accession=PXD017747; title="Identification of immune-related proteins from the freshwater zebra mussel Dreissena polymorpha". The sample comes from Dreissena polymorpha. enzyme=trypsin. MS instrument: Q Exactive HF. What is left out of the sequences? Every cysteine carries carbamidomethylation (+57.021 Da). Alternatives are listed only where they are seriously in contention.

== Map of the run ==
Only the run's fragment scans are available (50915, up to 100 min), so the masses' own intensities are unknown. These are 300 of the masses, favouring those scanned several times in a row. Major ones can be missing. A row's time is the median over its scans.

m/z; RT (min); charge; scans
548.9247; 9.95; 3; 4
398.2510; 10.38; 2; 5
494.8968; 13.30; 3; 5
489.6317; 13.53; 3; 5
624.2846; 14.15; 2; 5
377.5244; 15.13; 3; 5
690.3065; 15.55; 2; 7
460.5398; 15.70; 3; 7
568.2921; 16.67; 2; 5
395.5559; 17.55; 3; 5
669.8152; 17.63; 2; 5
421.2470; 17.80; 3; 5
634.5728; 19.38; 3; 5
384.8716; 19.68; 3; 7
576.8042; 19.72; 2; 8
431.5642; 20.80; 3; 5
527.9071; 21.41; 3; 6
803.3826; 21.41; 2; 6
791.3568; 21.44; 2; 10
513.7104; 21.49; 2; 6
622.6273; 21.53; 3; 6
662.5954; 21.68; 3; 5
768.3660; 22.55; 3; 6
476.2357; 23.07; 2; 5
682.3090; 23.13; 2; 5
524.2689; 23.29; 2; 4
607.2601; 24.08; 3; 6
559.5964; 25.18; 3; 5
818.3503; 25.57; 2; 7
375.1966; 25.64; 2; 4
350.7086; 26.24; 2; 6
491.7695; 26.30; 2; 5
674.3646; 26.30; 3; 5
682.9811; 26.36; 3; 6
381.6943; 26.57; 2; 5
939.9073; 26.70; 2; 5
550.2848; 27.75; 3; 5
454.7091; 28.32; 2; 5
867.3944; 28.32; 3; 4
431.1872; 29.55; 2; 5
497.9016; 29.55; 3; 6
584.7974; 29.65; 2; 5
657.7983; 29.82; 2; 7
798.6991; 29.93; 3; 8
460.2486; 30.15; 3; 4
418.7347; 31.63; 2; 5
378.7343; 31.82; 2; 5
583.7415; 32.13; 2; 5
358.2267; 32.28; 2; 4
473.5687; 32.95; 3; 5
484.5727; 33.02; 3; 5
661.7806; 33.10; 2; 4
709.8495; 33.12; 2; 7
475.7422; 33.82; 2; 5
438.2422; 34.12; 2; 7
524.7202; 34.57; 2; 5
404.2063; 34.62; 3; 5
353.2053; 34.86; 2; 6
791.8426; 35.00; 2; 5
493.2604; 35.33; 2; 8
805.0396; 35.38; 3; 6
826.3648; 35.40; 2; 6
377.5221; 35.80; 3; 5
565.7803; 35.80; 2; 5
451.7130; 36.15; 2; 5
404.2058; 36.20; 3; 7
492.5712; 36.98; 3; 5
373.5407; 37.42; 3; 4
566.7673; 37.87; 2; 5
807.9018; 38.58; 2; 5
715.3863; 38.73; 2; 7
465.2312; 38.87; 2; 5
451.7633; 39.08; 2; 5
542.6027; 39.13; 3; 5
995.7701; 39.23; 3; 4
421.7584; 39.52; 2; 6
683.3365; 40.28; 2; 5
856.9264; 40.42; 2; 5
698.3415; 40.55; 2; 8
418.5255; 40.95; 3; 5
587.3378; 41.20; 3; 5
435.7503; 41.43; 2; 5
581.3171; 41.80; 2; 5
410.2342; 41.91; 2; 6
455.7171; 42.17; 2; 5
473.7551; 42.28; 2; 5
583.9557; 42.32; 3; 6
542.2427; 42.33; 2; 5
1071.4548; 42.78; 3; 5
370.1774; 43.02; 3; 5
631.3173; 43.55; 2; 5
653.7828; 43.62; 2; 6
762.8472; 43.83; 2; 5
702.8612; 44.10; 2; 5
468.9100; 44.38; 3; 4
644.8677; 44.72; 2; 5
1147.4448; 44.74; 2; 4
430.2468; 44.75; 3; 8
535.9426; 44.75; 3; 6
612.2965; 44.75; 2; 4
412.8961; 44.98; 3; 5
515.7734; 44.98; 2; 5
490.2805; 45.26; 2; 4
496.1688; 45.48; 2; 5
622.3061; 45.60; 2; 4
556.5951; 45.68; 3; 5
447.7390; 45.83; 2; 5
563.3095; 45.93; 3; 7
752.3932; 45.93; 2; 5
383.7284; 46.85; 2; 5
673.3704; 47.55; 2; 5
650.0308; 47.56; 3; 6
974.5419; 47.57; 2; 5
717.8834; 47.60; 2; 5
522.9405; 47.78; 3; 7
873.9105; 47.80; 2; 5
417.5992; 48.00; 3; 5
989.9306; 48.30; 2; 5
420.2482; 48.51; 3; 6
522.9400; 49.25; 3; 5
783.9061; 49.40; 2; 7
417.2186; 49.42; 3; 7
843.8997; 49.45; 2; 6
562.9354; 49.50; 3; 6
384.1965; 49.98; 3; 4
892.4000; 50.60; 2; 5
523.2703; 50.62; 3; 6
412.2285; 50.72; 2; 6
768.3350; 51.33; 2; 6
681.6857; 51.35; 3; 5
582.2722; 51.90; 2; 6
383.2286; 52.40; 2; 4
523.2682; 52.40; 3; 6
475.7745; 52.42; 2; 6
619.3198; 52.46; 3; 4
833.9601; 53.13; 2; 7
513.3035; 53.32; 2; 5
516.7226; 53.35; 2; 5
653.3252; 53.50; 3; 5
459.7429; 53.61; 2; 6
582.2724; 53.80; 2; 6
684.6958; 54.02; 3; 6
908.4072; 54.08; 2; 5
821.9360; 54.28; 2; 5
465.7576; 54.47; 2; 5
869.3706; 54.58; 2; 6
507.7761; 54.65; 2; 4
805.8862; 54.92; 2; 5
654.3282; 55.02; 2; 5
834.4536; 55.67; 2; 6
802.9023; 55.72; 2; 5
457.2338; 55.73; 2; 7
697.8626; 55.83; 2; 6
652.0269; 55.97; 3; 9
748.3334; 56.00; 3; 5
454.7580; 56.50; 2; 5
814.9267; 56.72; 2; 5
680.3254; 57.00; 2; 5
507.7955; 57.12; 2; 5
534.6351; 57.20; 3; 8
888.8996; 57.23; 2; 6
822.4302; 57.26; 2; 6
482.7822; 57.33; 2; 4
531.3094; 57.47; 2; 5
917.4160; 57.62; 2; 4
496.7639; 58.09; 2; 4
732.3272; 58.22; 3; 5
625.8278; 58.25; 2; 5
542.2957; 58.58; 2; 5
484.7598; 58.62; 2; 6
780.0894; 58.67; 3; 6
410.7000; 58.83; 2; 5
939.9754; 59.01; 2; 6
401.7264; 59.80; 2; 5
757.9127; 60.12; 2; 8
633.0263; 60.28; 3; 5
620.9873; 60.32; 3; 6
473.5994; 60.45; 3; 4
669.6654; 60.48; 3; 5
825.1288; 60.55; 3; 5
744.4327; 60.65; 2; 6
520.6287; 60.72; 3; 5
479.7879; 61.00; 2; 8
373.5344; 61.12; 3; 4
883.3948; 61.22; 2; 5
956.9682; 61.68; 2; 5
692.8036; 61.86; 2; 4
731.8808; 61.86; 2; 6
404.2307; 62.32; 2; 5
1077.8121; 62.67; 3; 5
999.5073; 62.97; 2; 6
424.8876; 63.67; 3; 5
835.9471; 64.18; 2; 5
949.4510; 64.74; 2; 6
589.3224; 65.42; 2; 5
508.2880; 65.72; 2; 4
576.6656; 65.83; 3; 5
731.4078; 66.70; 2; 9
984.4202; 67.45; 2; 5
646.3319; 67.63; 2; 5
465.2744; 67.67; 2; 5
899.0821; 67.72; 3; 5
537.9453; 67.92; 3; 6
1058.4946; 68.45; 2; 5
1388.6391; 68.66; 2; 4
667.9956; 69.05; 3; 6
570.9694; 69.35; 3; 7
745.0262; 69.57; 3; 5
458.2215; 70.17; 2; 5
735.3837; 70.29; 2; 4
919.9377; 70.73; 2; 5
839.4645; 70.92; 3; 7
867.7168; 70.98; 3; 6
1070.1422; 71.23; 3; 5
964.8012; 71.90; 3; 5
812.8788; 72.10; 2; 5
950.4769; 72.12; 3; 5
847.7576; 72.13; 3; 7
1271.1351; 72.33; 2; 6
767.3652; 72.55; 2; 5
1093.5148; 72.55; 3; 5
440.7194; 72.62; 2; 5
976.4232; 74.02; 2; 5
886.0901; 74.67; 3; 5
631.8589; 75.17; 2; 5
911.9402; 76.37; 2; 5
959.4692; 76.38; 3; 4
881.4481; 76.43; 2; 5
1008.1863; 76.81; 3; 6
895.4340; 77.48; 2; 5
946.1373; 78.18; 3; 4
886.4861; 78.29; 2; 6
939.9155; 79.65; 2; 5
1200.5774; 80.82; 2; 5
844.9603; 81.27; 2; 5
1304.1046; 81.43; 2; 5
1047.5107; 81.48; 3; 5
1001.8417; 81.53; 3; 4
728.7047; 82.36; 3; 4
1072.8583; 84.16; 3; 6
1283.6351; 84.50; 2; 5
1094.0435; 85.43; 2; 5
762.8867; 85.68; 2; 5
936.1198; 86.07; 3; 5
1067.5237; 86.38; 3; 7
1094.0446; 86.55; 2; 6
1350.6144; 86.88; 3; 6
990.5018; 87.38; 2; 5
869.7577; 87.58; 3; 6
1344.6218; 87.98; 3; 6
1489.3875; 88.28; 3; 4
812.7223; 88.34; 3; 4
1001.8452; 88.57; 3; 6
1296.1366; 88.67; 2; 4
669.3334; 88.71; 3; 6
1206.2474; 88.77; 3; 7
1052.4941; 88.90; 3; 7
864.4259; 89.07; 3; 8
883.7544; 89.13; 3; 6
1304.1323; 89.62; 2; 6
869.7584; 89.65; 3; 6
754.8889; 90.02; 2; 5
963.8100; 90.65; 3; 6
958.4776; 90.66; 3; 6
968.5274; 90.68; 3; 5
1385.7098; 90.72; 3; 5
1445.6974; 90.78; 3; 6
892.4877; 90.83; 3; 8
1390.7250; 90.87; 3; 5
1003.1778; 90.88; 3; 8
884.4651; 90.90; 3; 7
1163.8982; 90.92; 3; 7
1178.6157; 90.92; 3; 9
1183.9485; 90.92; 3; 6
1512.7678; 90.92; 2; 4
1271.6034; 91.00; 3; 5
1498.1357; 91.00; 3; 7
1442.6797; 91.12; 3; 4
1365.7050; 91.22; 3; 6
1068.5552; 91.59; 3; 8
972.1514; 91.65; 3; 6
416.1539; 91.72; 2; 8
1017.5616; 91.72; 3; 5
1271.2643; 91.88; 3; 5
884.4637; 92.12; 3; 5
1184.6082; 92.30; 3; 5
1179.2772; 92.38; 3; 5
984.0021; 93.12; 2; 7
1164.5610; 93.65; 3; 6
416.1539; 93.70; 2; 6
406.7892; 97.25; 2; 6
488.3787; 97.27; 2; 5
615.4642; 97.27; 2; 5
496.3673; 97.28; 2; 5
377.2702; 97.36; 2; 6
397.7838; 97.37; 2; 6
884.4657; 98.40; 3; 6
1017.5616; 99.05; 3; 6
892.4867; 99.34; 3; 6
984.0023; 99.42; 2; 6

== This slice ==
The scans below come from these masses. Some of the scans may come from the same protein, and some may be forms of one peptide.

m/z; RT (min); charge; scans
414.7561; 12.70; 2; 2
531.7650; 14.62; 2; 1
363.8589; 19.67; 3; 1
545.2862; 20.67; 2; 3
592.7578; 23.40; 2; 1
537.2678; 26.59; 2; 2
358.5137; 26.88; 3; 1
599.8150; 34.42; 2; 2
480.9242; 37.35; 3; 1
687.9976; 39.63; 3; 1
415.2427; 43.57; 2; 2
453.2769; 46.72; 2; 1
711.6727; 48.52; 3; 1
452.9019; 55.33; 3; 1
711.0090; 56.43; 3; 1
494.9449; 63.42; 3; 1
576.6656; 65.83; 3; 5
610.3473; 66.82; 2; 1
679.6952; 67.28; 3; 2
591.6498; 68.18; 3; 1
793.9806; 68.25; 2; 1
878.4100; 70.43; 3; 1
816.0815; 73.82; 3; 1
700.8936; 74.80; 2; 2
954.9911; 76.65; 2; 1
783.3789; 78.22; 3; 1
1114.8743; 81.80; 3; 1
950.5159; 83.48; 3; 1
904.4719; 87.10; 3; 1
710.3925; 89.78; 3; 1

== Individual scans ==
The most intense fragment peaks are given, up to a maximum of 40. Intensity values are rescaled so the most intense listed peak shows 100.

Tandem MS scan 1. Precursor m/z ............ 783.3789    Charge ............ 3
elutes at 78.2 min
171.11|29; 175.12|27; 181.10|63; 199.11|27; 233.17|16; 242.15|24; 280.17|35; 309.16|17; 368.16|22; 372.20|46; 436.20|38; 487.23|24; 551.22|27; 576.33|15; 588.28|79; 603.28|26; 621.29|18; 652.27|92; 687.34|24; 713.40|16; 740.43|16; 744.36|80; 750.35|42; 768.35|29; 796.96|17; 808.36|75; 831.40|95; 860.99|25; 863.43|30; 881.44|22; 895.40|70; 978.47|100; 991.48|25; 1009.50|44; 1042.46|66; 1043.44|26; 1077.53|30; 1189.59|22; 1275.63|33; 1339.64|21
Top candidate: LGTEGYFIQPTVFSGVTDNM(ox)R 0.99
Assigned peaks:
171.11|29 = b2; 175.12|27 = y1; 181.10|63 = internal-PT-H2O; 199.11|27 = internal-PT; 233.17|16 = none; 242.15|24 = internal-IQ; 280.17|35 = none; 309.16|17 = none; 368.16|22 = internal-GYF; 372.20|46 = y3-CH4SO; 436.20|38 = y3; 487.23|24 = y4-CH4SO; 551.22|27 = y4; 576.33|15 = none; 588.28|79 = y5-CH4SO; 603.28|26 = b6-H2O; 621.29|18 = b6; 652.27|92 = y5; 687.34|24 = y6-CH4SO; 713.40|16 = none; 740.43|16 = none; 744.36|80 = y7-CH4SO; 750.35|42 = b7-H2O; 768.35|29 = b7; 796.96|17 = none; 808.36|75 = y7; 831.40|95 = y8-CH4SO; 860.99|25 = none; 863.43|30 = b8-H2O; 881.44|22 = b8; 895.40|70 = y8; 978.47|100 = y9-CH4SO; 991.48|25 = b9-H2O; 1009.50|44 = b9; 1042.46|66 = y9; 1043.44|26 = none; 1077.53|30 = y10-CH4SO; 1189.59|22 = b11-H2O; 1275.63|33 = y12-CH4SO; 1339.64|21 = y12

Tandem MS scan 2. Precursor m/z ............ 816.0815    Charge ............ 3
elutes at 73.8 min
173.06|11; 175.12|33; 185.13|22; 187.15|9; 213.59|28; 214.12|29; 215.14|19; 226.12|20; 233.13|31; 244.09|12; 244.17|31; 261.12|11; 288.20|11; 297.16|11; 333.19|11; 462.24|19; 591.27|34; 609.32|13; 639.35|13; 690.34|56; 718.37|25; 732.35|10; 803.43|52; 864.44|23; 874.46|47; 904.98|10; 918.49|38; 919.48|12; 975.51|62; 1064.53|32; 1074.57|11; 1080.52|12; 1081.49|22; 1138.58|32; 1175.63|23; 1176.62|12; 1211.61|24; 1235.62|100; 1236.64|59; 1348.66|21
Top candidate: ALYKYPQAEFPYTALVEESAR 0.99
Assigned peaks:
173.06|11 = none; 175.12|33 = y1; 185.13|22 = b2; 187.15|9 = none; 213.59|28 = none; 214.12|29 = none; 215.14|19 = none; 226.12|20 = internal-PQ; 233.13|31 = internal-YP-CO; 244.09|12 = none; 244.17|31 = none; 261.12|11 = internal-YP; 288.20|11 = none; 297.16|11 = internal-PQA; 333.19|11 = y3; 462.24|19 = y4; 591.27|34 = y5; 609.32|13 = y11-H2O^2; 639.35|13 = b5; 690.34|56 = y6; 718.37|25 = none; 732.35|10 = none; 803.43|52 = y7; 864.44|23 = none; 874.46|47 = y8; 904.98|10 = none; 918.49|38 = b8-NH3; 919.48|12 = b16-H2O^2; 975.51|62 = y9; 1064.53|32 = b9; 1074.57|11 = none; 1080.52|12 = none; 1081.49|22 = none; 1138.58|32 = y10; 1175.63|23 = none; 1176.62|12 = none; 1211.61|24 = b10; 1235.62|100 = y11; 1236.64|59 = none; 1348.66|21 = none

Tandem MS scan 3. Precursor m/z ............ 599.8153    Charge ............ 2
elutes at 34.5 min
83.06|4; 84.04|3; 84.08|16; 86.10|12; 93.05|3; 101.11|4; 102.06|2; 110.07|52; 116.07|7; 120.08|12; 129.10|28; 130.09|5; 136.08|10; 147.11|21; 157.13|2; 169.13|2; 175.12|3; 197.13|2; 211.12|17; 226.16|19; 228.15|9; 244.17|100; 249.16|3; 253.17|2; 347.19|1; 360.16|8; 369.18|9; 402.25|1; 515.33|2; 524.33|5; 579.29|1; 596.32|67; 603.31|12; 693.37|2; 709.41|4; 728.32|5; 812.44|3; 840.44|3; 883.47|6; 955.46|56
Top candidate: ARPVGDPFDPK 0.99
Assigned peaks:
83.06|4 = none; 84.04|3 = none; 84.08|16 = imm. K-NH3; 86.10|12 = none; 93.05|3 = none; 101.11|4 = imm. K; 102.06|2 = none; 110.07|52 = none; 116.07|7 = none; 120.08|12 = imm. F; 129.10|28 = y1-H2O; 130.09|5 = y1-NH3; 136.08|10 = none; 147.11|21 = y1; 157.13|2 = none; 169.13|2 = internal-PV-CO; 175.12|3 = none; 197.13|2 = internal-PV; 211.12|17 = b2-NH3; 226.16|19 = y2-H2O; 228.15|9 = b2; 244.17|100 = y2; 249.16|3 = none; 253.17|2 = none; 347.19|1 = b7^2; 360.16|8 = internal-DPF; 369.18|9 = internal-PVGD; 402.25|1 = none; 515.33|2 = none; 524.33|5 = none; 579.29|1 = b6-NH3; 596.32|67 = b6; 603.31|12 = y5; 693.37|2 = b7; 709.41|4 = none; 728.32|5 = none; 812.44|3 = a8; 840.44|3 = b8; 883.47|6 = none; 955.46|56 = b9

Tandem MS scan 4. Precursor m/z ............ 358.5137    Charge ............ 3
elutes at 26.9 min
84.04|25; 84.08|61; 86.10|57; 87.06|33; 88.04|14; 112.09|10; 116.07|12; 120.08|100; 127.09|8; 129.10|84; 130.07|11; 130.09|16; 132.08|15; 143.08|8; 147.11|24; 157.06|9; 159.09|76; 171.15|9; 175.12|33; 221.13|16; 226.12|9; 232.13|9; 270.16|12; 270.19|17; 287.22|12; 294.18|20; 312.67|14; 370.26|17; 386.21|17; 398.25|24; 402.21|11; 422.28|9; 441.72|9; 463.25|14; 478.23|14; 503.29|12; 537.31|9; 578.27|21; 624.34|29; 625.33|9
Top candidate: NSTFSDKFK 0.99
Assigned peaks:
84.04|25 = none; 84.08|61 = imm. K-NH3; 86.10|57 = none; 87.06|33 = a1; 88.04|14 = imm. D; 112.09|10 = none; 116.07|12 = none; 120.08|100 = imm. F; 127.09|8 = none; 129.10|84 = y1-H2O; 130.07|11 = none; 130.09|16 = y1-NH3; 132.08|15 = none; 143.08|8 = none; 147.11|24 = y1; 157.06|9 = none; 159.09|76 = none; 171.15|9 = none; 175.12|33 = none; 221.13|16 = none; 226.12|9 = none; 232.13|9 = none; 270.16|12 = none; 270.19|17 = none; 287.22|12 = none; 294.18|20 = y2; 312.67|14 = y5^2; 370.26|17 = none; 386.21|17 = y6^2; 398.25|24 = none; 402.21|11 = none; 422.28|9 = y3; 441.72|9 = none; 463.25|14 = none; 478.23|14 = internal-FSDK; 503.29|12 = none; 537.31|9 = y4; 578.27|21 = none; 624.34|29 = y5; 625.33|9 = none

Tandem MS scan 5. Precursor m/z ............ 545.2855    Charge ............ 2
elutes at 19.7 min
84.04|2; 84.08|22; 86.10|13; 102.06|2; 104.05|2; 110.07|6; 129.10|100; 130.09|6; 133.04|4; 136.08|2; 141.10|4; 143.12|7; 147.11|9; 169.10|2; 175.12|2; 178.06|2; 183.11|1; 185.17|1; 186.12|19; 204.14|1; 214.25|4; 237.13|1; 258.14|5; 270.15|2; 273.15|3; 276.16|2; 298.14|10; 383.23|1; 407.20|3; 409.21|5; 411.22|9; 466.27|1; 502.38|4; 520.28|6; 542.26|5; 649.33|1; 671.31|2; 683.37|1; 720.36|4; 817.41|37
Top candidate: SGKPAELMEK 0.99
Assigned peaks:
84.04|2 = imm. E-H2O; 84.08|22 = imm. K-NH3; 86.10|13 = imm. L/I; 102.06|2 = imm. E; 104.05|2 = imm. M; 110.07|6 = none; 129.10|100 = y1-H2O; 130.09|6 = y1-NH3; 133.04|4 = none; 136.08|2 = none; 141.10|4 = none; 143.12|7 = none; 147.11|9 = y1; 169.10|2 = none; 175.12|2 = none; 178.06|2 = none; 183.11|1 = none; 185.17|1 = none; 186.12|19 = none; 204.14|1 = none; 214.25|4 = none; 237.13|1 = none; 258.14|5 = y2-H2O; 270.15|2 = none; 273.15|3 = b3; 276.16|2 = y2; 298.14|10 = internal-PAE; 383.23|1 = none; 407.20|3 = y3; 409.21|5 = y7^2; 411.22|9 = internal-PAEL; 466.27|1 = none; 502.38|4 = none; 520.28|6 = y4; 542.26|5 = internal-PAELM; 649.33|1 = y5; 671.31|2 = internal-PAELME; 683.37|1 = b7; 720.36|4 = y6; 817.41|37 = y7

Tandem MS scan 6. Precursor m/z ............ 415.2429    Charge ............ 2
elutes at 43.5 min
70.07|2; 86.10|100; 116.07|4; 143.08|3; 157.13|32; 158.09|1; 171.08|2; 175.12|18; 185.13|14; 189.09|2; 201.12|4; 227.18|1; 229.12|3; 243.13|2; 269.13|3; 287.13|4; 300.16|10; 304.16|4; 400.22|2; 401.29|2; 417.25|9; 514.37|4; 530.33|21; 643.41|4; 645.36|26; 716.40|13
Top candidate: LADLIER 0.99
Assigned peaks:
70.07|2 = none; 86.10|100 = imm. L/I; 116.07|4 = none; 143.08|3 = none; 157.13|32 = a2; 158.09|1 = y1-NH3; 171.08|2 = none; 175.12|18 = y1; 185.13|14 = b2; 189.09|2 = none; 201.12|4 = internal-DL-CO; 227.18|1 = internal-LI; 229.12|3 = internal-DL; 243.13|2 = internal-IE; 269.13|3 = none; 287.13|4 = y2-NH3; 300.16|10 = b3; 304.16|4 = y2; 400.22|2 = y3-NH3; 401.29|2 = none; 417.25|9 = y3; 514.37|4 = none; 530.33|21 = y4; 643.41|4 = none; 645.36|26 = y5; 716.40|13 = y6

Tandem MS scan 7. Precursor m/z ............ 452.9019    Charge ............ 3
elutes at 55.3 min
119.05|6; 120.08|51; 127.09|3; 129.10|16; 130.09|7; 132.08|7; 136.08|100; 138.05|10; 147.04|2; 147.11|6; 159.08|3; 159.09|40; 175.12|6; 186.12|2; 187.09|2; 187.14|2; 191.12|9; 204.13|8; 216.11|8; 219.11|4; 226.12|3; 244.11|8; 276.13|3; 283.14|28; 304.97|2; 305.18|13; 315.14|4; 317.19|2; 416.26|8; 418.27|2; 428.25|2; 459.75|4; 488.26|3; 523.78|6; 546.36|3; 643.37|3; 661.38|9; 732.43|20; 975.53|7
Top candidate: YFAGWADKITGK 0.99
Assigned peaks:
119.05|6 = none; 120.08|51 = imm. F; 127.09|3 = none; 129.10|16 = y1-H2O; 130.09|7 = y1-NH3; 132.08|7 = none; 136.08|100 = imm. Y; 138.05|10 = none; 147.04|2 = none; 147.11|6 = y1; 159.08|3 = internal-TG; 159.09|40 = imm. W; 175.12|6 = none; 186.12|2 = y2-H2O; 187.09|2 = none; 187.14|2 = none; 191.12|9 = internal-FA-CO; 204.13|8 = y2; 216.11|8 = internal-GW-CO; 219.11|4 = internal-FA; 226.12|3 = none; 244.11|8 = internal-GW; 276.13|3 = internal-FAG; 283.14|28 = a2; 304.97|2 = none; 305.18|13 = y3; 315.14|4 = internal-AGW; 317.19|2 = none; 416.26|8 = none; 418.27|2 = y4; 428.25|2 = internal-ADKI; 459.75|4 = y8^2; 488.26|3 = y9^2; 523.78|6 = y10^2; 546.36|3 = y5; 643.37|3 = y6-H2O; 661.38|9 = y6; 732.43|20 = y7; 975.53|7 = y9

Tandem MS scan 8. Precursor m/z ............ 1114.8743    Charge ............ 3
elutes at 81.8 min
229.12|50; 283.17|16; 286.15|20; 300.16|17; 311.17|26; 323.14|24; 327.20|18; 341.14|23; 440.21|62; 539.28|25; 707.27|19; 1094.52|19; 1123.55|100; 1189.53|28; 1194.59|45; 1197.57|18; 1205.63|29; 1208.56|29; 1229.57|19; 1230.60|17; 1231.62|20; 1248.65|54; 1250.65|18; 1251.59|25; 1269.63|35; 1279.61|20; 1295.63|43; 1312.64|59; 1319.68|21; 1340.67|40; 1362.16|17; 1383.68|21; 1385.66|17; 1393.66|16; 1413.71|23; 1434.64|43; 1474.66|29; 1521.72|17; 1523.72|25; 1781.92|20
Top candidate: not identified

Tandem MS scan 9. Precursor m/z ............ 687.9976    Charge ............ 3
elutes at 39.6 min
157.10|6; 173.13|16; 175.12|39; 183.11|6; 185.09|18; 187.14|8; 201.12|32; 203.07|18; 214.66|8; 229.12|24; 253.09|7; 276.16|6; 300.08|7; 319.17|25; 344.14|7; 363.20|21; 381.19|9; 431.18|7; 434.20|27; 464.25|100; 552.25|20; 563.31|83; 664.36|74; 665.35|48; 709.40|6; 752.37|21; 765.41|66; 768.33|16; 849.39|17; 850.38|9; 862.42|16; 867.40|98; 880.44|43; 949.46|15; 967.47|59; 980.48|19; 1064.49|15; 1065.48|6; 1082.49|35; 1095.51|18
Top candidate: VGSHGNLSDLDSDTTVTSTR 0.99
Assigned peaks:
157.10|6 = b2; 173.13|16 = internal-LS-CO; 175.12|39 = y1; 183.11|6 = internal-LS-H2O; 185.09|18 = none; 187.14|8 = none; 201.12|32 = internal-LS; 203.07|18 = internal-SD; 214.66|8 = none; 229.12|24 = internal-DL; 253.09|7 = none; 276.16|6 = y2; 300.08|7 = none; 319.17|25 = none; 344.14|7 = internal-DLD; 363.20|21 = y3; 381.19|9 = b4; 431.18|7 = internal-SDLD; 434.20|27 = b9^2; 464.25|100 = y4; 552.25|20 = b6; 563.31|83 = y5; 664.36|74 = y6; 665.35|48 = b7; 709.40|6 = none; 752.37|21 = b8; 765.41|66 = y7; 768.33|16 = none; 849.39|17 = b9-H2O; 850.38|9 = b17^2; 862.42|16 = y8-H2O; 867.40|98 = b9; 880.44|43 = y8; 949.46|15 = y9-H2O; 967.47|59 = y9; 980.48|19 = b10; 1064.49|15 = y10-H2O; 1065.48|6 = y10-NH3; 1082.49|35 = y10; 1095.51|18 = b11

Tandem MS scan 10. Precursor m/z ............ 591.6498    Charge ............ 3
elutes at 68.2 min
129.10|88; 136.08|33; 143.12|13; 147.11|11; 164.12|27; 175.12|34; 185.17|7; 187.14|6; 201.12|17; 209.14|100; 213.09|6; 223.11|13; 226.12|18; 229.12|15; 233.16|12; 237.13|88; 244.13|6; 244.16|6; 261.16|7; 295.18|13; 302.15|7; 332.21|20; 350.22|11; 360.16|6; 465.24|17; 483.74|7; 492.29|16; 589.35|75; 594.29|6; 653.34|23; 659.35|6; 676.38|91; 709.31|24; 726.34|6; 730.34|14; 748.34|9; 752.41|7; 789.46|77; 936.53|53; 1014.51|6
Top candidate: HVLDEDKFLSPFGLR 0.99
Assigned peaks:
129.10|88 = none; 136.08|33 = none; 143.12|13 = none; 147.11|11 = none; 164.12|27 = none; 175.12|34 = y1; 185.17|7 = none; 187.14|6 = none; 201.12|17 = internal-LS; 209.14|100 = a2; 213.09|6 = none; 223.11|13 = none; 226.12|18 = none; 229.12|15 = internal-LD; 233.16|12 = internal-FL-CO; 237.13|88 = b2; 244.13|6 = internal-DK; 244.16|6 = none; 261.16|7 = internal-FL; 295.18|13 = y5^2; 302.15|7 = internal-PFG; 332.21|20 = b3-H2O; 350.22|11 = b3; 360.16|6 = none; 465.24|17 = b4; 483.74|7 = b8-H2O^2; 492.29|16 = y4; 589.35|75 = y5; 594.29|6 = b5; 653.34|23 = none; 659.35|6 = y6-NH3; 676.38|91 = y6; 709.31|24 = b6; 726.34|6 = none; 730.34|14 = none; 748.34|9 = none; 752.41|7 = none; 789.46|77 = y7; 936.53|53 = y8; 1014.51|6 = none

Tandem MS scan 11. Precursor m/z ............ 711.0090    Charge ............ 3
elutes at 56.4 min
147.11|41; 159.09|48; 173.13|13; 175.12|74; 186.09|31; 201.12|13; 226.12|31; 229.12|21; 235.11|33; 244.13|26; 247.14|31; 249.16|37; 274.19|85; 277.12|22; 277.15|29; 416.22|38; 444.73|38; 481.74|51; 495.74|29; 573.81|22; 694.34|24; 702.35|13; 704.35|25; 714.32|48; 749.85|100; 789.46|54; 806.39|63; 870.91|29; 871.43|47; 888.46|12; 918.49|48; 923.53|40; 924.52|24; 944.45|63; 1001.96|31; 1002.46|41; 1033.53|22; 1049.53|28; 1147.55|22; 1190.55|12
Top candidate: KDFELAGYGFDAEREEVR 0.99
Assigned peaks:
147.11|41 = none; 159.09|48 = none; 173.13|13 = none; 175.12|74 = y1; 186.09|31 = none; 201.12|13 = internal-EV-CO; 226.12|31 = b2-H2O; 229.12|21 = internal-EV; 235.11|33 = none; 244.13|26 = b2; 247.14|31 = none; 249.16|37 = none; 274.19|85 = y2; 277.12|22 = internal-FE; 277.15|29 = none; 416.22|38 = none; 444.73|38 = y7^2; 481.74|51 = none; 495.74|29 = none; 573.81|22 = none; 694.34|24 = none; 702.35|13 = none; 704.35|25 = b6; 714.32|48 = y12^2; 749.85|100 = y13^2; 789.46|54 = none; 806.39|63 = y14^2; 870.91|29 = y15^2; 871.43|47 = y7-NH3; 888.46|12 = y7; 918.49|48 = none; 923.53|40 = none; 924.52|24 = none; 944.45|63 = y16^2; 1001.96|31 = y17^2; 1002.46|41 = y17^2 iso1; 1033.53|22 = none; 1049.53|28 = none; 1147.55|22 = none; 1190.55|12 = y10-NH3

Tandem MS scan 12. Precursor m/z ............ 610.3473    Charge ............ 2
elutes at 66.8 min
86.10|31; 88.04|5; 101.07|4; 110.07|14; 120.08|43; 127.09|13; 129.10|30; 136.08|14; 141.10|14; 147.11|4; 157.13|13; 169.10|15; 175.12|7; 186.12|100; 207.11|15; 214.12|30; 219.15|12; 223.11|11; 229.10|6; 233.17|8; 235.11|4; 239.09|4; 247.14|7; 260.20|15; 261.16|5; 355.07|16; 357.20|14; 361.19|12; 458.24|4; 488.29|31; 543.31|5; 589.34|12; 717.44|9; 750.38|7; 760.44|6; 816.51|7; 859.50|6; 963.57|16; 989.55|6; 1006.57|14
Top candidate: NVFVK(carb)TPMKL 0.90
Assigned peaks:
86.10|31 = imm. L/I; 88.04|5 = none; 101.07|4 = none; 110.07|14 = none; 120.08|43 = imm. F; 127.09|13 = none; 129.10|30 = none; 136.08|14 = none; 141.10|14 = none; 147.11|4 = none; 157.13|13 = none; 169.10|15 = none; 175.12|7 = none; 186.12|100 = a2; 207.11|15 = none; 214.12|30 = b2; 219.15|12 = internal-VF-CO; 223.11|11 = none; 229.10|6 = internal-PM; 233.17|8 = none; 235.11|4 = none; 239.09|4 = none; 247.14|7 = internal-VF; 260.20|15 = y2; 261.16|5 = none; 355.07|16 = none; 357.20|14 = internal-PMK; 361.19|12 = b3; 458.24|4 = internal-TPMK; 488.29|31 = y4; 543.31|5 = none; 589.34|12 = y5; 717.44|9 = none; 750.38|7 = none; 760.44|6 = y6; 816.51|7 = none; 859.50|6 = y7; 963.57|16 = none; 989.55|6 = y8-NH3; 1006.57|14 = y8

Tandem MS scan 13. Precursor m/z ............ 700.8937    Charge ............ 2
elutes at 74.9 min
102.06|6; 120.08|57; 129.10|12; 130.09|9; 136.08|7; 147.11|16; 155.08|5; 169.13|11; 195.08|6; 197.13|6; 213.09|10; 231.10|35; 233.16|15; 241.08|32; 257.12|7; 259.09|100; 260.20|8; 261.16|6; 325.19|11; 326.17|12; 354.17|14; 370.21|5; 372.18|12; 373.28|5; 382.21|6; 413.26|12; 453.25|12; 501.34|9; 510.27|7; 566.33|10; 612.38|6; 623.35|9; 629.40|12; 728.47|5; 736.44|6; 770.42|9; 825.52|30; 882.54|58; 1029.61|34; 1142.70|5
Top candidate: EEIFGPVQQIIK 0.99
Assigned peaks:
102.06|6 = a1; 120.08|57 = imm. F; 129.10|12 = y1-H2O; 130.09|9 = y1-NH3; 136.08|7 = none; 147.11|16 = y1; 155.08|5 = internal-GP; 169.13|11 = internal-PV-CO; 195.08|6 = none; 197.13|6 = internal-PV; 213.09|10 = none; 231.10|35 = a2; 233.16|15 = internal-IF-CO; 241.08|32 = b2-H2O; 257.12|7 = internal-QQ; 259.09|100 = b2; 260.20|8 = y2; 261.16|6 = internal-IF; 325.19|11 = internal-PVQ; 326.17|12 = none; 354.17|14 = b3-H2O; 370.21|5 = internal-QQI; 372.18|12 = b3; 373.28|5 = y3; 382.21|6 = internal-GPVQ; 413.26|12 = y7^2; 453.25|12 = internal-PVQQ; 501.34|9 = y4; 510.27|7 = none; 566.33|10 = internal-PVQQI; 612.38|6 = y5-NH3; 623.35|9 = none; 629.40|12 = y5; 728.47|5 = y6; 736.44|6 = none; 770.42|9 = none; 825.52|30 = y7; 882.54|58 = y8; 1029.61|34 = y9; 1142.70|5 = y10

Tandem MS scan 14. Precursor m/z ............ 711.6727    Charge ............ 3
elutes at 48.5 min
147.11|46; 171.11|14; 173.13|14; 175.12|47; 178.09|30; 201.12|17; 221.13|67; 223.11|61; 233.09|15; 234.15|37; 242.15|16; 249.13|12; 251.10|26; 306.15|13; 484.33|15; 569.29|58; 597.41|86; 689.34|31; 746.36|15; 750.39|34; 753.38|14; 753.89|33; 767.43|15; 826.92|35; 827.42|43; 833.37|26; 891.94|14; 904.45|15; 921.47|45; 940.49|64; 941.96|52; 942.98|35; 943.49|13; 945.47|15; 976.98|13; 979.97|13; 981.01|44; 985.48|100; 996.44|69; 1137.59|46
Top candidate: YSTEFPRDPASDRFVMSK 0.90
Assigned peaks:
147.11|46 = y1; 171.11|14 = none; 173.13|14 = none; 175.12|47 = none; 178.09|30 = none; 201.12|17 = none; 221.13|67 = none; 223.11|61 = a2; 233.09|15 = b2-H2O; 234.15|37 = y2; 242.15|16 = none; 249.13|12 = none; 251.10|26 = b2; 306.15|13 = none; 484.33|15 = none; 569.29|58 = y10^2; 597.41|86 = none; 689.34|31 = none; 746.36|15 = none; 750.39|34 = y6-NH3; 753.38|14 = y13^2; 753.89|33 = none; 767.43|15 = y6; 826.92|35 = y14^2; 827.42|43 = none; 833.37|26 = none; 891.94|14 = none; 904.45|15 = none; 921.47|45 = none; 940.49|64 = none; 941.96|52 = y16^2; 942.98|35 = none; 943.49|13 = none; 945.47|15 = none; 976.98|13 = y17-NH3^2; 979.97|13 = none; 981.01|44 = none; 985.48|100 = y17^2; 996.44|69 = b8; 1137.59|46 = y10

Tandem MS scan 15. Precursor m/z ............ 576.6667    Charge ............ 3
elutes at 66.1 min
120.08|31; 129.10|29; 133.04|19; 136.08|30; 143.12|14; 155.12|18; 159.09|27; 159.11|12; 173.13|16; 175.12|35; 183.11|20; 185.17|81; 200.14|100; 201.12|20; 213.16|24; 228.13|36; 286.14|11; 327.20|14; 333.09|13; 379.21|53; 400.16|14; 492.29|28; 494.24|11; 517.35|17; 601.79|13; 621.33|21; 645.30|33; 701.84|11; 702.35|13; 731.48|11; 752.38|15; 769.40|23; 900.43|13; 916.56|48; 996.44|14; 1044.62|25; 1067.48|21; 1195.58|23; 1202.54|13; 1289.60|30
Top candidate: no peptide assigned
A peptide near this m/z would explain some peaks: NIVLSGGSTMFKDFGR (3+, m/z 576.97): 175.12: y1; 228.13: b2; 327.20: b3; 379.21: y3; 494.24: y4; 769.40: y6; 1289.60: y12

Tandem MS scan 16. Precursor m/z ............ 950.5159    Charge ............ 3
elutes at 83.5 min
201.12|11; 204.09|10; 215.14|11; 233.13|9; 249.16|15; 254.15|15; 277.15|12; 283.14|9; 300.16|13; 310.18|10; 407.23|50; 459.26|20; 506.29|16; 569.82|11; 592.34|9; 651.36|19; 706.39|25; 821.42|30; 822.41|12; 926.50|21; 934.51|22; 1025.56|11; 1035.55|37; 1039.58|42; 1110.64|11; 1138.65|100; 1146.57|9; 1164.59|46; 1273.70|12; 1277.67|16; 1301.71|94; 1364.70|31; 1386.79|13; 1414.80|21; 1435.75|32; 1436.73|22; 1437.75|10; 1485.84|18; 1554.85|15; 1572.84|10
Top candidate: LADLIERDIVYIASLETLDNGKPYK 0.99
Assigned peaks:
201.12|11 = internal-SL; 204.09|10 = none; 215.14|11 = internal-TL; 233.13|9 = none; 249.16|15 = internal-YI-CO; 254.15|15 = none; 277.15|12 = internal-YI; 283.14|9 = none; 300.16|13 = b3; 310.18|10 = y2; 407.23|50 = y3; 459.26|20 = none; 506.29|16 = none; 569.82|11 = b10^2; 592.34|9 = y5; 651.36|19 = b11^2; 706.39|25 = y6; 821.42|30 = y7; 822.41|12 = none; 926.50|21 = b8; 934.51|22 = y8; 1025.56|11 = none; 1035.55|37 = y9; 1039.58|42 = b9; 1110.64|11 = none; 1138.65|100 = b10; 1146.57|9 = y10-H2O; 1164.59|46 = y10; 1273.70|12 = none; 1277.67|16 = y11; 1301.71|94 = b11; 1364.70|31 = y12; 1386.79|13 = none; 1414.80|21 = b12; 1435.75|32 = y13; 1436.73|22 = none; 1437.75|10 = none; 1485.84|18 = b13; 1554.85|15 = b14-H2O; 1572.84|10 = b14

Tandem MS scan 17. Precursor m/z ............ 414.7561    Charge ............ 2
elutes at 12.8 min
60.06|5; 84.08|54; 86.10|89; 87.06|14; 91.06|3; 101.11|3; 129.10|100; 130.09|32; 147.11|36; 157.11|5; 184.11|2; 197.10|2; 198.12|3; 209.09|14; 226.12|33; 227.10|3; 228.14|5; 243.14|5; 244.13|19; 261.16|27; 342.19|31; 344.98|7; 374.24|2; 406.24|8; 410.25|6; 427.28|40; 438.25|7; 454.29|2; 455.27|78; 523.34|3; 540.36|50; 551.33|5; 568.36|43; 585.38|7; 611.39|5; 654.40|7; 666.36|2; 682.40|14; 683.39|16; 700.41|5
Top candidate: RGQLLNK 0.70
Assigned peaks:
60.06|5 = none; 84.08|54 = imm. K-NH3; 86.10|89 = imm. L/I; 87.06|14 = imm. N; 91.06|3 = none; 101.11|3 = imm. K; 129.10|100 = y1-H2O; 130.09|32 = y1-NH3; 147.11|36 = y1; 157.11|5 = none; 184.11|2 = none; 197.10|2 = b2-NH3; 198.12|3 = none; 209.09|14 = none; 226.12|33 = none; 227.10|3 = none; 228.14|5 = internal-LN; 243.14|5 = y2-H2O; 244.13|19 = y2-NH3; 261.16|27 = y2; 342.19|31 = b3; 344.98|7 = none; 374.24|2 = y3; 406.24|8 = precursor-NH3^2; 410.25|6 = none; 427.28|40 = a4; 438.25|7 = b4-NH3; 454.29|2 = none; 455.27|78 = b4; 523.34|3 = none; 540.36|50 = a5; 551.33|5 = b5-NH3; 568.36|43 = b5; 585.38|7 = none; 611.39|5 = none; 654.40|7 = a6; 666.36|2 = none; 682.40|14 = b6; 683.39|16 = none; 700.41|5 = none

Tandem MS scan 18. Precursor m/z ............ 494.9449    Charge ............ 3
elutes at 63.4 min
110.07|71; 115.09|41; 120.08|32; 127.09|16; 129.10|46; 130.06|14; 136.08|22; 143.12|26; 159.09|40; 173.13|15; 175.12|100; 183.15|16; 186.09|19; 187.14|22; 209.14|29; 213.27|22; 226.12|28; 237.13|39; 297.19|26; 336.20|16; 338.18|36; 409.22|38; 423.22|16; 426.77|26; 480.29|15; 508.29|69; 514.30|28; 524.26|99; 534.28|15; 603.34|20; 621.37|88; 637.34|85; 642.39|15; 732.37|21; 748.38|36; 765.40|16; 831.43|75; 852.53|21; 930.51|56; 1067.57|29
Top candidate: ATVHVLPQLWYR 0.99
Assigned peaks:
110.07|71 = imm. H; 115.09|41 = none; 120.08|32 = none; 127.09|16 = none; 129.10|46 = none; 130.06|14 = none; 136.08|22 = imm. Y; 143.12|26 = none; 159.09|40 = imm. W; 173.13|15 = none; 175.12|100 = y1; 183.15|16 = none; 186.09|19 = none; 187.14|22 = none; 209.14|29 = internal-VH-CO; 213.27|22 = none; 226.12|28 = internal-PQ; 237.13|39 = internal-VH; 297.19|26 = none; 336.20|16 = internal-VHV; 338.18|36 = y2; 409.22|38 = b4; 423.22|16 = y6-NH3^2; 426.77|26 = none; 480.29|15 = b9^2; 508.29|69 = b5; 514.30|28 = none; 524.26|99 = y3; 534.28|15 = none; 603.34|20 = none; 621.37|88 = b6; 637.34|85 = y4; 642.39|15 = none; 732.37|21 = none; 748.38|36 = y5-NH3; 765.40|16 = y5; 831.43|75 = none; 852.53|21 = none; 930.51|56 = none; 1067.57|29 = none

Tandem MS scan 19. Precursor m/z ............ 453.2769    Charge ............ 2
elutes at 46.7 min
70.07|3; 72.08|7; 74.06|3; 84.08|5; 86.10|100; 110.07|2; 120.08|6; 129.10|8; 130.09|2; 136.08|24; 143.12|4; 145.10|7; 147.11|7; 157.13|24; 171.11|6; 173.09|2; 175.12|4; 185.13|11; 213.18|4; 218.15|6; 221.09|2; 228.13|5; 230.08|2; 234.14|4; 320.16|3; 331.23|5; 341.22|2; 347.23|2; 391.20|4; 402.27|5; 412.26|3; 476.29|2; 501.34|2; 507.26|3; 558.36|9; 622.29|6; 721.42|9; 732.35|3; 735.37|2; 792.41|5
Top candidate: LAYGVALAK 0.99
Assigned peaks:
70.07|3 = none; 72.08|7 = imm. V; 74.06|3 = none; 84.08|5 = imm. K-NH3; 86.10|100 = imm. L/I; 110.07|2 = none; 120.08|6 = none; 129.10|8 = y1-H2O; 130.09|2 = y1-NH3; 136.08|24 = imm. Y; 143.12|4 = none; 145.10|7 = none; 147.11|7 = y1; 157.13|24 = a2; 171.11|6 = none; 173.09|2 = none; 175.12|4 = none; 185.13|11 = b2; 213.18|4 = none; 218.15|6 = y2; 221.09|2 = internal-YG; 228.13|5 = internal-GVA; 230.08|2 = none; 234.14|4 = none; 320.16|3 = internal-YGV; 331.23|5 = y3; 341.22|2 = internal-GVAL; 347.23|2 = none; 391.20|4 = internal-AYGV; 402.27|5 = y4; 412.26|3 = none; 476.29|2 = none; 501.34|2 = y5; 507.26|3 = none; 558.36|9 = y6; 622.29|6 = none; 721.42|9 = y7; 732.35|3 = none; 735.37|2 = none; 792.41|5 = none
Probably co-isolated: LGIDCLSK (2+, m/z 453.24): 171.11: b2; 234.14: y2; 347.23: y3; 507.26: y4; 622.29: y5; 735.37: y6

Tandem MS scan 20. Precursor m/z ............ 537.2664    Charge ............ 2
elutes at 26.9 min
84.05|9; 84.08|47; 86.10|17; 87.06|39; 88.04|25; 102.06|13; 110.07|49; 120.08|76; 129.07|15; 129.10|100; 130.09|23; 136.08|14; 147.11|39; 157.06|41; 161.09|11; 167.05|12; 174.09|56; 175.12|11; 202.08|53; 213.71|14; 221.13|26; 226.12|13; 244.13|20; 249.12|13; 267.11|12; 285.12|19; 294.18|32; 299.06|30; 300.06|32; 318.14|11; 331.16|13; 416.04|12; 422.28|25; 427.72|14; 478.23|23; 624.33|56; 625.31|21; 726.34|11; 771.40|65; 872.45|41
Same neutral mass as scan 4, at another charge and at about the same time. Shared peaks include that scan's y1, y2, y3 and y5.
Top candidate: NSTFSDKFK 0.99
Assigned peaks:
84.05|9 = none; 84.08|47 = imm. K-NH3; 86.10|17 = none; 87.06|39 = a1; 88.04|25 = imm. D; 102.06|13 = none; 110.07|49 = none; 120.08|76 = imm. F; 129.07|15 = none; 129.10|100 = y1-H2O; 130.09|23 = y1-NH3; 136.08|14 = none; 147.11|39 = y1; 157.06|41 = none; 161.09|11 = none; 167.05|12 = none; 174.09|56 = a2; 175.12|11 = none; 202.08|53 = b2; 213.71|14 = none; 221.13|26 = internal-TF-CO; 226.12|13 = none; 244.13|20 = internal-DK; 249.12|13 = internal-TF; 267.11|12 = none; 285.12|19 = b3-H2O; 294.18|32 = y2; 299.06|30 = none; 300.06|32 = none; 318.14|11 = none; 331.16|13 = internal-SDK; 416.04|12 = none; 422.28|25 = y3; 427.72|14 = y7-H2O^2; 478.23|23 = internal-FSDK; 624.33|56 = y5; 625.31|21 = none; 726.34|11 = none; 771.40|65 = y6; 872.45|41 = y7

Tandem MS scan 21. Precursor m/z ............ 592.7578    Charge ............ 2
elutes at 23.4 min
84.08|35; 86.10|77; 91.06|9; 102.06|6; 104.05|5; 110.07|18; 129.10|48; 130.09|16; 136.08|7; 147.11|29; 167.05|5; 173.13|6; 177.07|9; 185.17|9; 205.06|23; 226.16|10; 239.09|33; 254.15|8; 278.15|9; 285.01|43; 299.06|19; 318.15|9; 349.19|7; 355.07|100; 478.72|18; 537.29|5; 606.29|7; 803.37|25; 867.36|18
Top candidate: M(ox)GINM(ox)EQAMK 0.99
Assigned peaks:
84.08|35 = imm. K-NH3; 86.10|77 = imm. L/I; 91.06|9 = none; 102.06|6 = imm. E; 104.05|5 = imm. M; 110.07|18 = none; 129.10|48 = y1-H2O; 130.09|16 = y1-NH3; 136.08|7 = none; 147.11|29 = y1; 167.05|5 = none; 173.13|6 = none; 177.07|9 = a2; 185.17|9 = none; 205.06|23 = b2; 226.16|10 = none; 239.09|33 = none; 254.15|8 = b3-CH4SO; 278.15|9 = y2; 285.01|43 = none; 299.06|19 = none; 318.15|9 = b3; 349.19|7 = y3; 355.07|100 = none; 478.72|18 = none; 537.29|5 = none; 606.29|7 = y5; 803.37|25 = y7-CH4SO; 867.36|18 = y7

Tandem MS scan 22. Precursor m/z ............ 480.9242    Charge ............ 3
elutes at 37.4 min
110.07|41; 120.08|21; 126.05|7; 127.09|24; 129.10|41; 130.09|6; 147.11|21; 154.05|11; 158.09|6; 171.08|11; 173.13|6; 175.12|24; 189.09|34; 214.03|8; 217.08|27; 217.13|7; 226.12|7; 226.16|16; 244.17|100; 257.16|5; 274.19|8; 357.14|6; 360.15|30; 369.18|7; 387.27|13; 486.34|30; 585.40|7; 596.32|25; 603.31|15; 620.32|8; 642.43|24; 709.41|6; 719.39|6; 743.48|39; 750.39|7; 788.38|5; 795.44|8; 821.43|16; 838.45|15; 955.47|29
Top candidate: AK(carb)ARPVGDPFDPK 0.30; alternatively (carb)-AKARPVGDPFDPK 0.10
Assigned peaks under the best match:
110.07|41 = none; 120.08|21 = imm. F; 126.05|7 = none; 127.09|24 = none; 129.10|41 = y1-H2O; 130.09|6 = y1-NH3; 147.11|21 = y1; 154.05|11 = none; 158.09|6 = none; 171.08|11 = none; 173.13|6 = none; 175.12|24 = none; 189.09|34 = none; 214.03|8 = none; 217.08|27 = none; 217.13|7 = none; 226.12|7 = b2-NH3; 226.16|16 = y2-H2O; 244.17|100 = y2; 257.16|5 = none; 274.19|8 = none; 357.14|6 = none; 360.15|30 = internal-DPF; 369.18|7 = internal-PVGD; 387.27|13 = none; 486.34|30 = none; 585.40|7 = none; 596.32|25 = none; 603.31|15 = y5; 620.32|8 = none; 642.43|24 = none; 709.41|6 = none; 719.39|6 = none; 743.48|39 = none; 750.39|7 = none; 788.38|5 = none; 795.44|8 = none; 821.43|16 = b8-NH3; 838.45|15 = b8; 955.47|29 = none

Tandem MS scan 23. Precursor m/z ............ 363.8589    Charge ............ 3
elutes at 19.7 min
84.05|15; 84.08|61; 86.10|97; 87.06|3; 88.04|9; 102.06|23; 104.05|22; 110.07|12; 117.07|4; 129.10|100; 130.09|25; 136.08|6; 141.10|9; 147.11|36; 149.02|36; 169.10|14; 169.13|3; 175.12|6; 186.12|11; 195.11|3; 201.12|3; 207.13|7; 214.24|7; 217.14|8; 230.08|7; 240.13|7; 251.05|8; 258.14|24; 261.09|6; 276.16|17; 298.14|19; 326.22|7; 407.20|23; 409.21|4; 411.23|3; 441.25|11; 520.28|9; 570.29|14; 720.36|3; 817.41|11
The same neutral mass as scan 5, at another charge and at about the same time. Shared peaks include that scan's y1, y2, y3, y4, y6 and y7.
Top candidate: SGKPAELMEK 0.99
Assigned peaks:
84.05|15 = imm. E-H2O; 84.08|61 = imm. K-NH3; 86.10|97 = imm. L/I; 87.06|3 = none; 88.04|9 = none; 102.06|23 = imm. E; 104.05|22 = imm. M; 110.07|12 = none; 117.07|4 = a2; 129.10|100 = y1-H2O; 130.09|25 = y1-NH3; 136.08|6 = none; 141.10|9 = internal-PA-CO; 147.11|36 = y1; 149.02|36 = none; 169.10|14 = internal-PA; 169.13|3 = none; 175.12|6 = none; 186.12|11 = internal-GK; 195.11|3 = none; 201.12|3 = none; 207.13|7 = none; 214.24|7 = none; 217.14|8 = none; 230.08|7 = none; 240.13|7 = none; 251.05|8 = none; 258.14|24 = y2-H2O; 261.09|6 = internal-ME; 276.16|17 = y2; 298.14|19 = internal-PAE; 326.22|7 = none; 407.20|23 = y3; 409.21|4 = none; 411.23|3 = internal-PAEL; 441.25|11 = b5; 520.28|9 = y4; 570.29|14 = b6; 720.36|3 = y6; 817.41|11 = y7

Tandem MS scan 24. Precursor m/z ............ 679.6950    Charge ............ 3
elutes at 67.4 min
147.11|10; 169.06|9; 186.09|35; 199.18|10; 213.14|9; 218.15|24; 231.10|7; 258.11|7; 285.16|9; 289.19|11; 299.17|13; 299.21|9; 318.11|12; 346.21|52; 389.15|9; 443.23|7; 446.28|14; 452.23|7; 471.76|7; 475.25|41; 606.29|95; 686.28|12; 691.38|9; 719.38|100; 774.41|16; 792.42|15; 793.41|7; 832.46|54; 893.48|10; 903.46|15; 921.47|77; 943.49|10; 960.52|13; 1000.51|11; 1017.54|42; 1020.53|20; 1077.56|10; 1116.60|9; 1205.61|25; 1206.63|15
Top candidate: KVAFTGSTEVGQLIMEGAAK 0.99
Assigned peaks:
147.11|10 = y1; 169.06|9 = none; 186.09|35 = internal-GQ; 199.18|10 = none; 213.14|9 = none; 218.15|24 = y2; 231.10|7 = internal-TE; 258.11|7 = internal-EGA; 285.16|9 = internal-VGQ; 289.19|11 = y3; 299.17|13 = internal-GQL; 299.21|9 = b3; 318.11|12 = internal-MEG; 346.21|52 = y4; 389.15|9 = none; 443.23|7 = none; 446.28|14 = b4; 452.23|7 = b9-H2O^2; 471.76|7 = y9-H2O^2; 475.25|41 = y5; 606.29|95 = y6; 686.28|12 = none; 691.38|9 = b7; 719.38|100 = y7; 774.41|16 = b8-H2O; 792.42|15 = b8; 793.41|7 = none; 832.46|54 = y8; 893.48|10 = a9; 903.46|15 = b9-H2O; 921.47|77 = b9; 943.49|10 = y9-NH3; 960.52|13 = y9; 1000.51|11 = y10-NH3; 1017.54|42 = y10; 1020.53|20 = b10; 1077.56|10 = b11; 1116.60|9 = none; 1205.61|25 = b12; 1206.63|15 = none

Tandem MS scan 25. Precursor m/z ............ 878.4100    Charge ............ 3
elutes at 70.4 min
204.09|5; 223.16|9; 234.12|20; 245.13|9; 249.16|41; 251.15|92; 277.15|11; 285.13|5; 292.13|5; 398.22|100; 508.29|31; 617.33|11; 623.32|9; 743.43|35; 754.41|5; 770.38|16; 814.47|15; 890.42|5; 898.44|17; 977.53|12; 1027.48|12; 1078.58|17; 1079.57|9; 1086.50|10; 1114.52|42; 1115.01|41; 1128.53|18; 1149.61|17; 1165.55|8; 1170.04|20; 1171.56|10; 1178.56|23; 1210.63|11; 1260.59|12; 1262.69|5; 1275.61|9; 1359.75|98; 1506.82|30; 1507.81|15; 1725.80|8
Top candidate: LYQGCERPQ(deam)GPAFTEQFDSVFR 0.65; alternatively LYQGCERPQGPAFTEQFDSVFR picked at isotope +1 0.15; alternatively LYQ(deam)GCERPQGPAFTEQFDSVFR 0.10
Assigned peaks under the best match:
204.09|5 = none; 223.16|9 = none; 234.12|20 = none; 245.13|9 = none; 249.16|41 = a2; 251.15|92 = none; 277.15|11 = b2; 285.13|5 = none; 292.13|5 = none; 398.22|100 = none; 508.29|31 = y4; 617.33|11 = none; 623.32|9 = y5; 743.43|35 = none; 754.41|5 = none; 770.38|16 = y6; 814.47|15 = none; 890.42|5 = none; 898.44|17 = y7; 977.53|12 = none; 1027.48|12 = y8; 1078.58|17 = none; 1079.57|9 = none; 1086.50|10 = y18^2; 1114.52|42 = none; 1115.01|41 = y19^2; 1128.53|18 = y9; 1149.61|17 = none; 1165.55|8 = none; 1170.04|20 = y20-H2O^2; 1171.56|10 = none; 1178.56|23 = none; 1210.63|11 = none; 1260.59|12 = y21^2; 1262.69|5 = none; 1275.61|9 = y10; 1359.75|98 = none; 1506.82|30 = none; 1507.81|15 = none; 1725.80|8 = none

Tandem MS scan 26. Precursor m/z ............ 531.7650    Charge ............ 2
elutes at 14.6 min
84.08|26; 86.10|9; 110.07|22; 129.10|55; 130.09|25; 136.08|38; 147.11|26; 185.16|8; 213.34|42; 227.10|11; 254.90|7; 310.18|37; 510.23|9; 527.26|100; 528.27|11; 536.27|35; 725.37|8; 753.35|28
Top candidate: RGPTDPEYK 0.80
Assigned peaks:
84.08|26 = imm. K-NH3; 86.10|9 = none; 110.07|22 = none; 129.10|55 = y1-H2O; 130.09|25 = y1-NH3; 136.08|38 = imm. Y; 147.11|26 = y1; 185.16|8 = none; 213.34|42 = none; 227.10|11 = internal-PE; 254.90|7 = none; 310.18|37 = y2; 510.23|9 = b5-NH3; 527.26|100 = b5; 528.27|11 = none; 536.27|35 = y4; 725.37|8 = none; 753.35|28 = b7

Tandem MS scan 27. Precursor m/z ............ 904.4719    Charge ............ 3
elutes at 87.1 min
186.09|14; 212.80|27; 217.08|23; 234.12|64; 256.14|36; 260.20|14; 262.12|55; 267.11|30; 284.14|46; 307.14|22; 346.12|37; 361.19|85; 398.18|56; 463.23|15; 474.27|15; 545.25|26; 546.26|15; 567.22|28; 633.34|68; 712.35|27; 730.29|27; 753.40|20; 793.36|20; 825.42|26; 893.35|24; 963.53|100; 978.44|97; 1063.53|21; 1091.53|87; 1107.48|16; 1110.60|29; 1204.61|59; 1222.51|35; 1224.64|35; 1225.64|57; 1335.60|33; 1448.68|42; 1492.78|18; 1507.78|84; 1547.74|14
Top candidate: HEPVGICGQIIPWNFPINMFTLK 0.90
Assigned peaks:
186.09|14 = internal-GQ; 212.80|27 = none; 217.08|23 = none; 234.12|64 = none; 256.14|36 = internal-PW-CO; 260.20|14 = y2; 262.12|55 = none; 267.11|30 = b2; 284.14|46 = internal-PW; 307.14|22 = none; 346.12|37 = internal-CGQ; 361.19|85 = none; 398.18|56 = internal-PWN; 463.23|15 = b4; 474.27|15 = none; 545.25|26 = internal-PWNF; 546.26|15 = b10^2; 567.22|28 = none; 633.34|68 = b6; 712.35|27 = none; 730.29|27 = none; 753.40|20 = y6; 793.36|20 = b7; 825.42|26 = none; 893.35|24 = none; 963.53|100 = y8; 978.44|97 = b9; 1063.53|21 = a10; 1091.53|87 = b10; 1107.48|16 = none; 1110.60|29 = y9; 1204.61|59 = b11; 1222.51|35 = none; 1224.64|35 = y10; 1225.64|57 = none; 1335.60|33 = none; 1448.68|42 = none; 1492.78|18 = none; 1507.78|84 = y12; 1547.74|14 = none
Probably co-isolated: NFVLLDTLYYMECK (2+, m/z 904.94): 262.12: b2; 307.14: y2; 361.19: b3; 474.27: b4; 567.22: y4; 730.29: y5; 1107.48: y8; 1222.51: y9; 1335.60: y10; 1448.68: y11

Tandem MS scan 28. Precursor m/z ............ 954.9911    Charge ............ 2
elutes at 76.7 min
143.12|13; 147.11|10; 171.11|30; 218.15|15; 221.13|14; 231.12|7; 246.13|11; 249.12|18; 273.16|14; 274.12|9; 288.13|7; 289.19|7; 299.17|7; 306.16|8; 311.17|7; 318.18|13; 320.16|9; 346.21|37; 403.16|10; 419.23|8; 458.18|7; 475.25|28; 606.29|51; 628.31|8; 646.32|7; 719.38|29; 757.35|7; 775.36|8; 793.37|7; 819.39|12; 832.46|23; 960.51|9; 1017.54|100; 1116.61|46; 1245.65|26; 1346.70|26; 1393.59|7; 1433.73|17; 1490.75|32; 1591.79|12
Compared with scan 24, this peptide measures about 128.10 Da lighter. Shared peaks include that scan's y3, y4, y5, y6, y7, y8, y9 and y10. Moved by the same mass: that scan's b3 to 171.11 (b2 here), b4 to 318.18 (b3 here), b9 to 793.37 (b8 here).
Top candidate: VAFTGSTEVGQLIMEGAAK 0.99
Assigned peaks:
143.12|13 = a2; 147.11|10 = y1; 171.11|30 = b2; 218.15|15 = y2; 221.13|14 = internal-FT-CO; 231.12|7 = none; 246.13|11 = none; 249.12|18 = internal-FT; 273.16|14 = none; 274.12|9 = none; 288.13|7 = none; 289.19|7 = y3; 299.17|7 = internal-GQL; 306.16|8 = none; 311.17|7 = none; 318.18|13 = b3; 320.16|9 = internal-AFT; 346.21|37 = y4; 403.16|10 = none; 419.23|8 = b4; 458.18|7 = none; 475.25|28 = y5; 606.29|51 = y6; 628.31|8 = none; 646.32|7 = b7-H2O; 719.38|29 = y7; 757.35|7 = none; 775.36|8 = b8-H2O; 793.37|7 = b8; 819.39|12 = none; 832.46|23 = y8; 960.51|9 = y9; 1017.54|100 = y10; 1116.61|46 = y11; 1245.65|26 = y12; 1346.70|26 = y13; 1393.59|7 = none; 1433.73|17 = y14; 1490.75|32 = y15; 1591.79|12 = y16

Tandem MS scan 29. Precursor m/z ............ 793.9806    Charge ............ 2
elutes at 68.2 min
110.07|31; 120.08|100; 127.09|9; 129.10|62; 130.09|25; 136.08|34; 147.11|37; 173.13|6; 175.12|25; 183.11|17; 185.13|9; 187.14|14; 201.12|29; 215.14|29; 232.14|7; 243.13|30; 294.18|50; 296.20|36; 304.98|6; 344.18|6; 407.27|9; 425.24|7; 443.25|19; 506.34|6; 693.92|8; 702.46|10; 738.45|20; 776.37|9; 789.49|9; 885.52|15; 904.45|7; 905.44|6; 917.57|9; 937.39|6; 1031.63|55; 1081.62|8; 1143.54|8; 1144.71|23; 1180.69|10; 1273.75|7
Top candidate: VTLELGGKSPVVIFK 0.99
Assigned peaks:
110.07|31 = none; 120.08|100 = imm. F; 127.09|9 = none; 129.10|62 = y1-H2O; 130.09|25 = y1-NH3; 136.08|34 = none; 147.11|37 = y1; 173.13|6 = a2; 175.12|25 = none; 183.11|17 = b2-H2O; 185.13|9 = none; 187.14|14 = internal-TL-CO; 201.12|29 = b2; 215.14|29 = internal-TL; 232.14|7 = none; 243.13|30 = internal-LE; 294.18|50 = y2; 296.20|36 = b3-H2O; 304.98|6 = none; 344.18|6 = none; 407.27|9 = y3; 425.24|7 = b4-H2O; 443.25|19 = b4; 506.34|6 = y4; 693.92|8 = y13^2; 702.46|10 = y6; 738.45|20 = none; 776.37|9 = none; 789.49|9 = y7; 885.52|15 = b9; 904.45|7 = none; 905.44|6 = none; 917.57|9 = y8; 937.39|6 = none; 1031.63|55 = y10; 1081.62|8 = b11; 1143.54|8 = none; 1144.71|23 = y11; 1180.69|10 = b12; 1273.75|7 = y12

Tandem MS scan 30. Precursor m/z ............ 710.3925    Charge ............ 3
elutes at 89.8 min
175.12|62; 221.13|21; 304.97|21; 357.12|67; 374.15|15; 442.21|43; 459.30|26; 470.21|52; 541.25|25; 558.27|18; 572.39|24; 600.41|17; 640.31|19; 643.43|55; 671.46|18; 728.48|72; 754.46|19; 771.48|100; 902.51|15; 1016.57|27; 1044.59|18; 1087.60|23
Top candidate: no peptide assigned

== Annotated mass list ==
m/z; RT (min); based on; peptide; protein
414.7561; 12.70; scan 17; RGQLLNK (uncertain); Omega-crystallin (A0A9D4GGH5), if the peptide is right
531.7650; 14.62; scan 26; RGPTDPEYK (uncertain); Mannosylglycerate hydrolase MGH1-like glycoside hydrolase domain-containing protein (A0A9D4MVV2), if the peptide is right
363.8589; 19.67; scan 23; SGKPAELMEK; transketolase (A0A9D4JSG3)
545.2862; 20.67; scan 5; SGKPAELMEK; transketolase (A0A9D4JSG3)
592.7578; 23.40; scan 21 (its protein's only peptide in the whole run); M(ox)GINM(ox)EQAMK; Uncharacterized protein (A0A9D3YSR7) (rests on one peptide)
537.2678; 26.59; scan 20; NSTFSDKFK; transketolase (A0A9D4JSG3)
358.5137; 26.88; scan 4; NSTFSDKFK; transketolase (A0A9D4JSG3)
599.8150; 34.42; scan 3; ARPVGDPFDPK; Omega-crystallin (A0A9D4GGH5)
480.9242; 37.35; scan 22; AK(carb)ARPVGDPFDPK (only a guess); Omega-crystallin (A0A9D4GGH5), if the peptide is right
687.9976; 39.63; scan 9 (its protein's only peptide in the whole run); VGSHGNLSDLDSDTTVTSTR; Uncharacterized protein (A0A9D4K5D3) (rests on one peptide)
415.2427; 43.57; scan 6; LADLIER; Omega-crystallin (A0A9D4GGH5)
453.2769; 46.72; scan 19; LAYGVALAK; transketolase (A0A9D4JSG3)
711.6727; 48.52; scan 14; YSTEFPRDPASDRFVMSK; transketolase (A0A9D4JSG3)
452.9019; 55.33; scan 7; YFAGWADKITGK; a variant or close relative of Omega-crystallin (A0A9D4GGH5)
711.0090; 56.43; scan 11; KDFELAGYGFDAEREEVR; Beta-ureidopropionase (A0A9D4RQZ1)
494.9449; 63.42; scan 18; ATVHVLPQLWYR; Mannosylglycerate hydrolase MGH1-like glycoside hydrolase domain-containing protein (A0A9D4MVV2)
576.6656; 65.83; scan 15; unassigned; -
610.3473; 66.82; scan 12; NVFVK(carb)TPMKL; Omega-crystallin (A0A9D4GGH5)
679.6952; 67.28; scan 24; KVAFTGSTEVGQLIMEGAAK; Omega-crystallin (A0A9D4GGH5)
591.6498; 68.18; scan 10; HVLDEDKFLSPFGLR; Mannosylglycerate hydrolase MGH1-like glycoside hydrolase domain-containing protein (A0A9D4MVV2)
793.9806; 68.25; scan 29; VTLELGGKSPVVIFK; Omega-crystallin (A0A9D4GGH5)
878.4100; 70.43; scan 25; LYQGCERPQ(deam)GPAFTEQFDSVFR (modification uncertain); Mannosylglycerate hydrolase MGH1-like glycoside hydrolase domain-containing protein (A0A9D4MVV2)
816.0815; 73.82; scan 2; ALYKYPQAEFPYTALVEESAR; Mannosylglycerate hydrolase MGH1-like glycoside hydrolase domain-containing protein (A0A9D4MVV2)
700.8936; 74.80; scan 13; EEIFGPVQQIIK; Omega-crystallin (A0A9D4GGH5)
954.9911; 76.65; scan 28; VAFTGSTEVGQLIMEGAAK; Omega-crystallin (A0A9D4GGH5)
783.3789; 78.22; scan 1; LGTEGYFIQPTVFSGVTDNM(ox)R; Omega-crystallin (A0A9D4GGH5)
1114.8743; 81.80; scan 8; unassigned; -
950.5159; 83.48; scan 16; LADLIERDIVYIASLETLDNGKPYK; Omega-crystallin (A0A9D4GGH5)
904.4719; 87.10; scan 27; HEPVGICGQIIPWNFPINMFTLK; a variant or close relative of Omega-crystallin (A0A9D4GGH5)
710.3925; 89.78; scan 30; unassigned; -

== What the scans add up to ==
- Scans 1, 3, 6, 7, 12, 13, 16, 24, 27, 28 and 29: 11 peptides of Omega-crystallin (DPMN_143512, A0A9D4GGH5) or of its close relatives. Scans 17 and 22 may belong here too.
- Scans 2, 10, 18 and 25: 4 peptides of Mannosylglycerate hydrolase MGH1-like glycoside hydrolase domain-containing protein (DPMN_008827, A0A9D4MVV2). These scans cover residues 125-145, 195-206, 369-390 and 754-768 of its 929 residues. Scan 26 may belong here too.
- Scans 4, 5, 14, 19, 20 and 23: 4 peptides of transketolase (DPMN_120763, A0A9D4JSG3). These scans cover residues 58-75, 323-331, 348-356 and 599-608 of its 625 residues.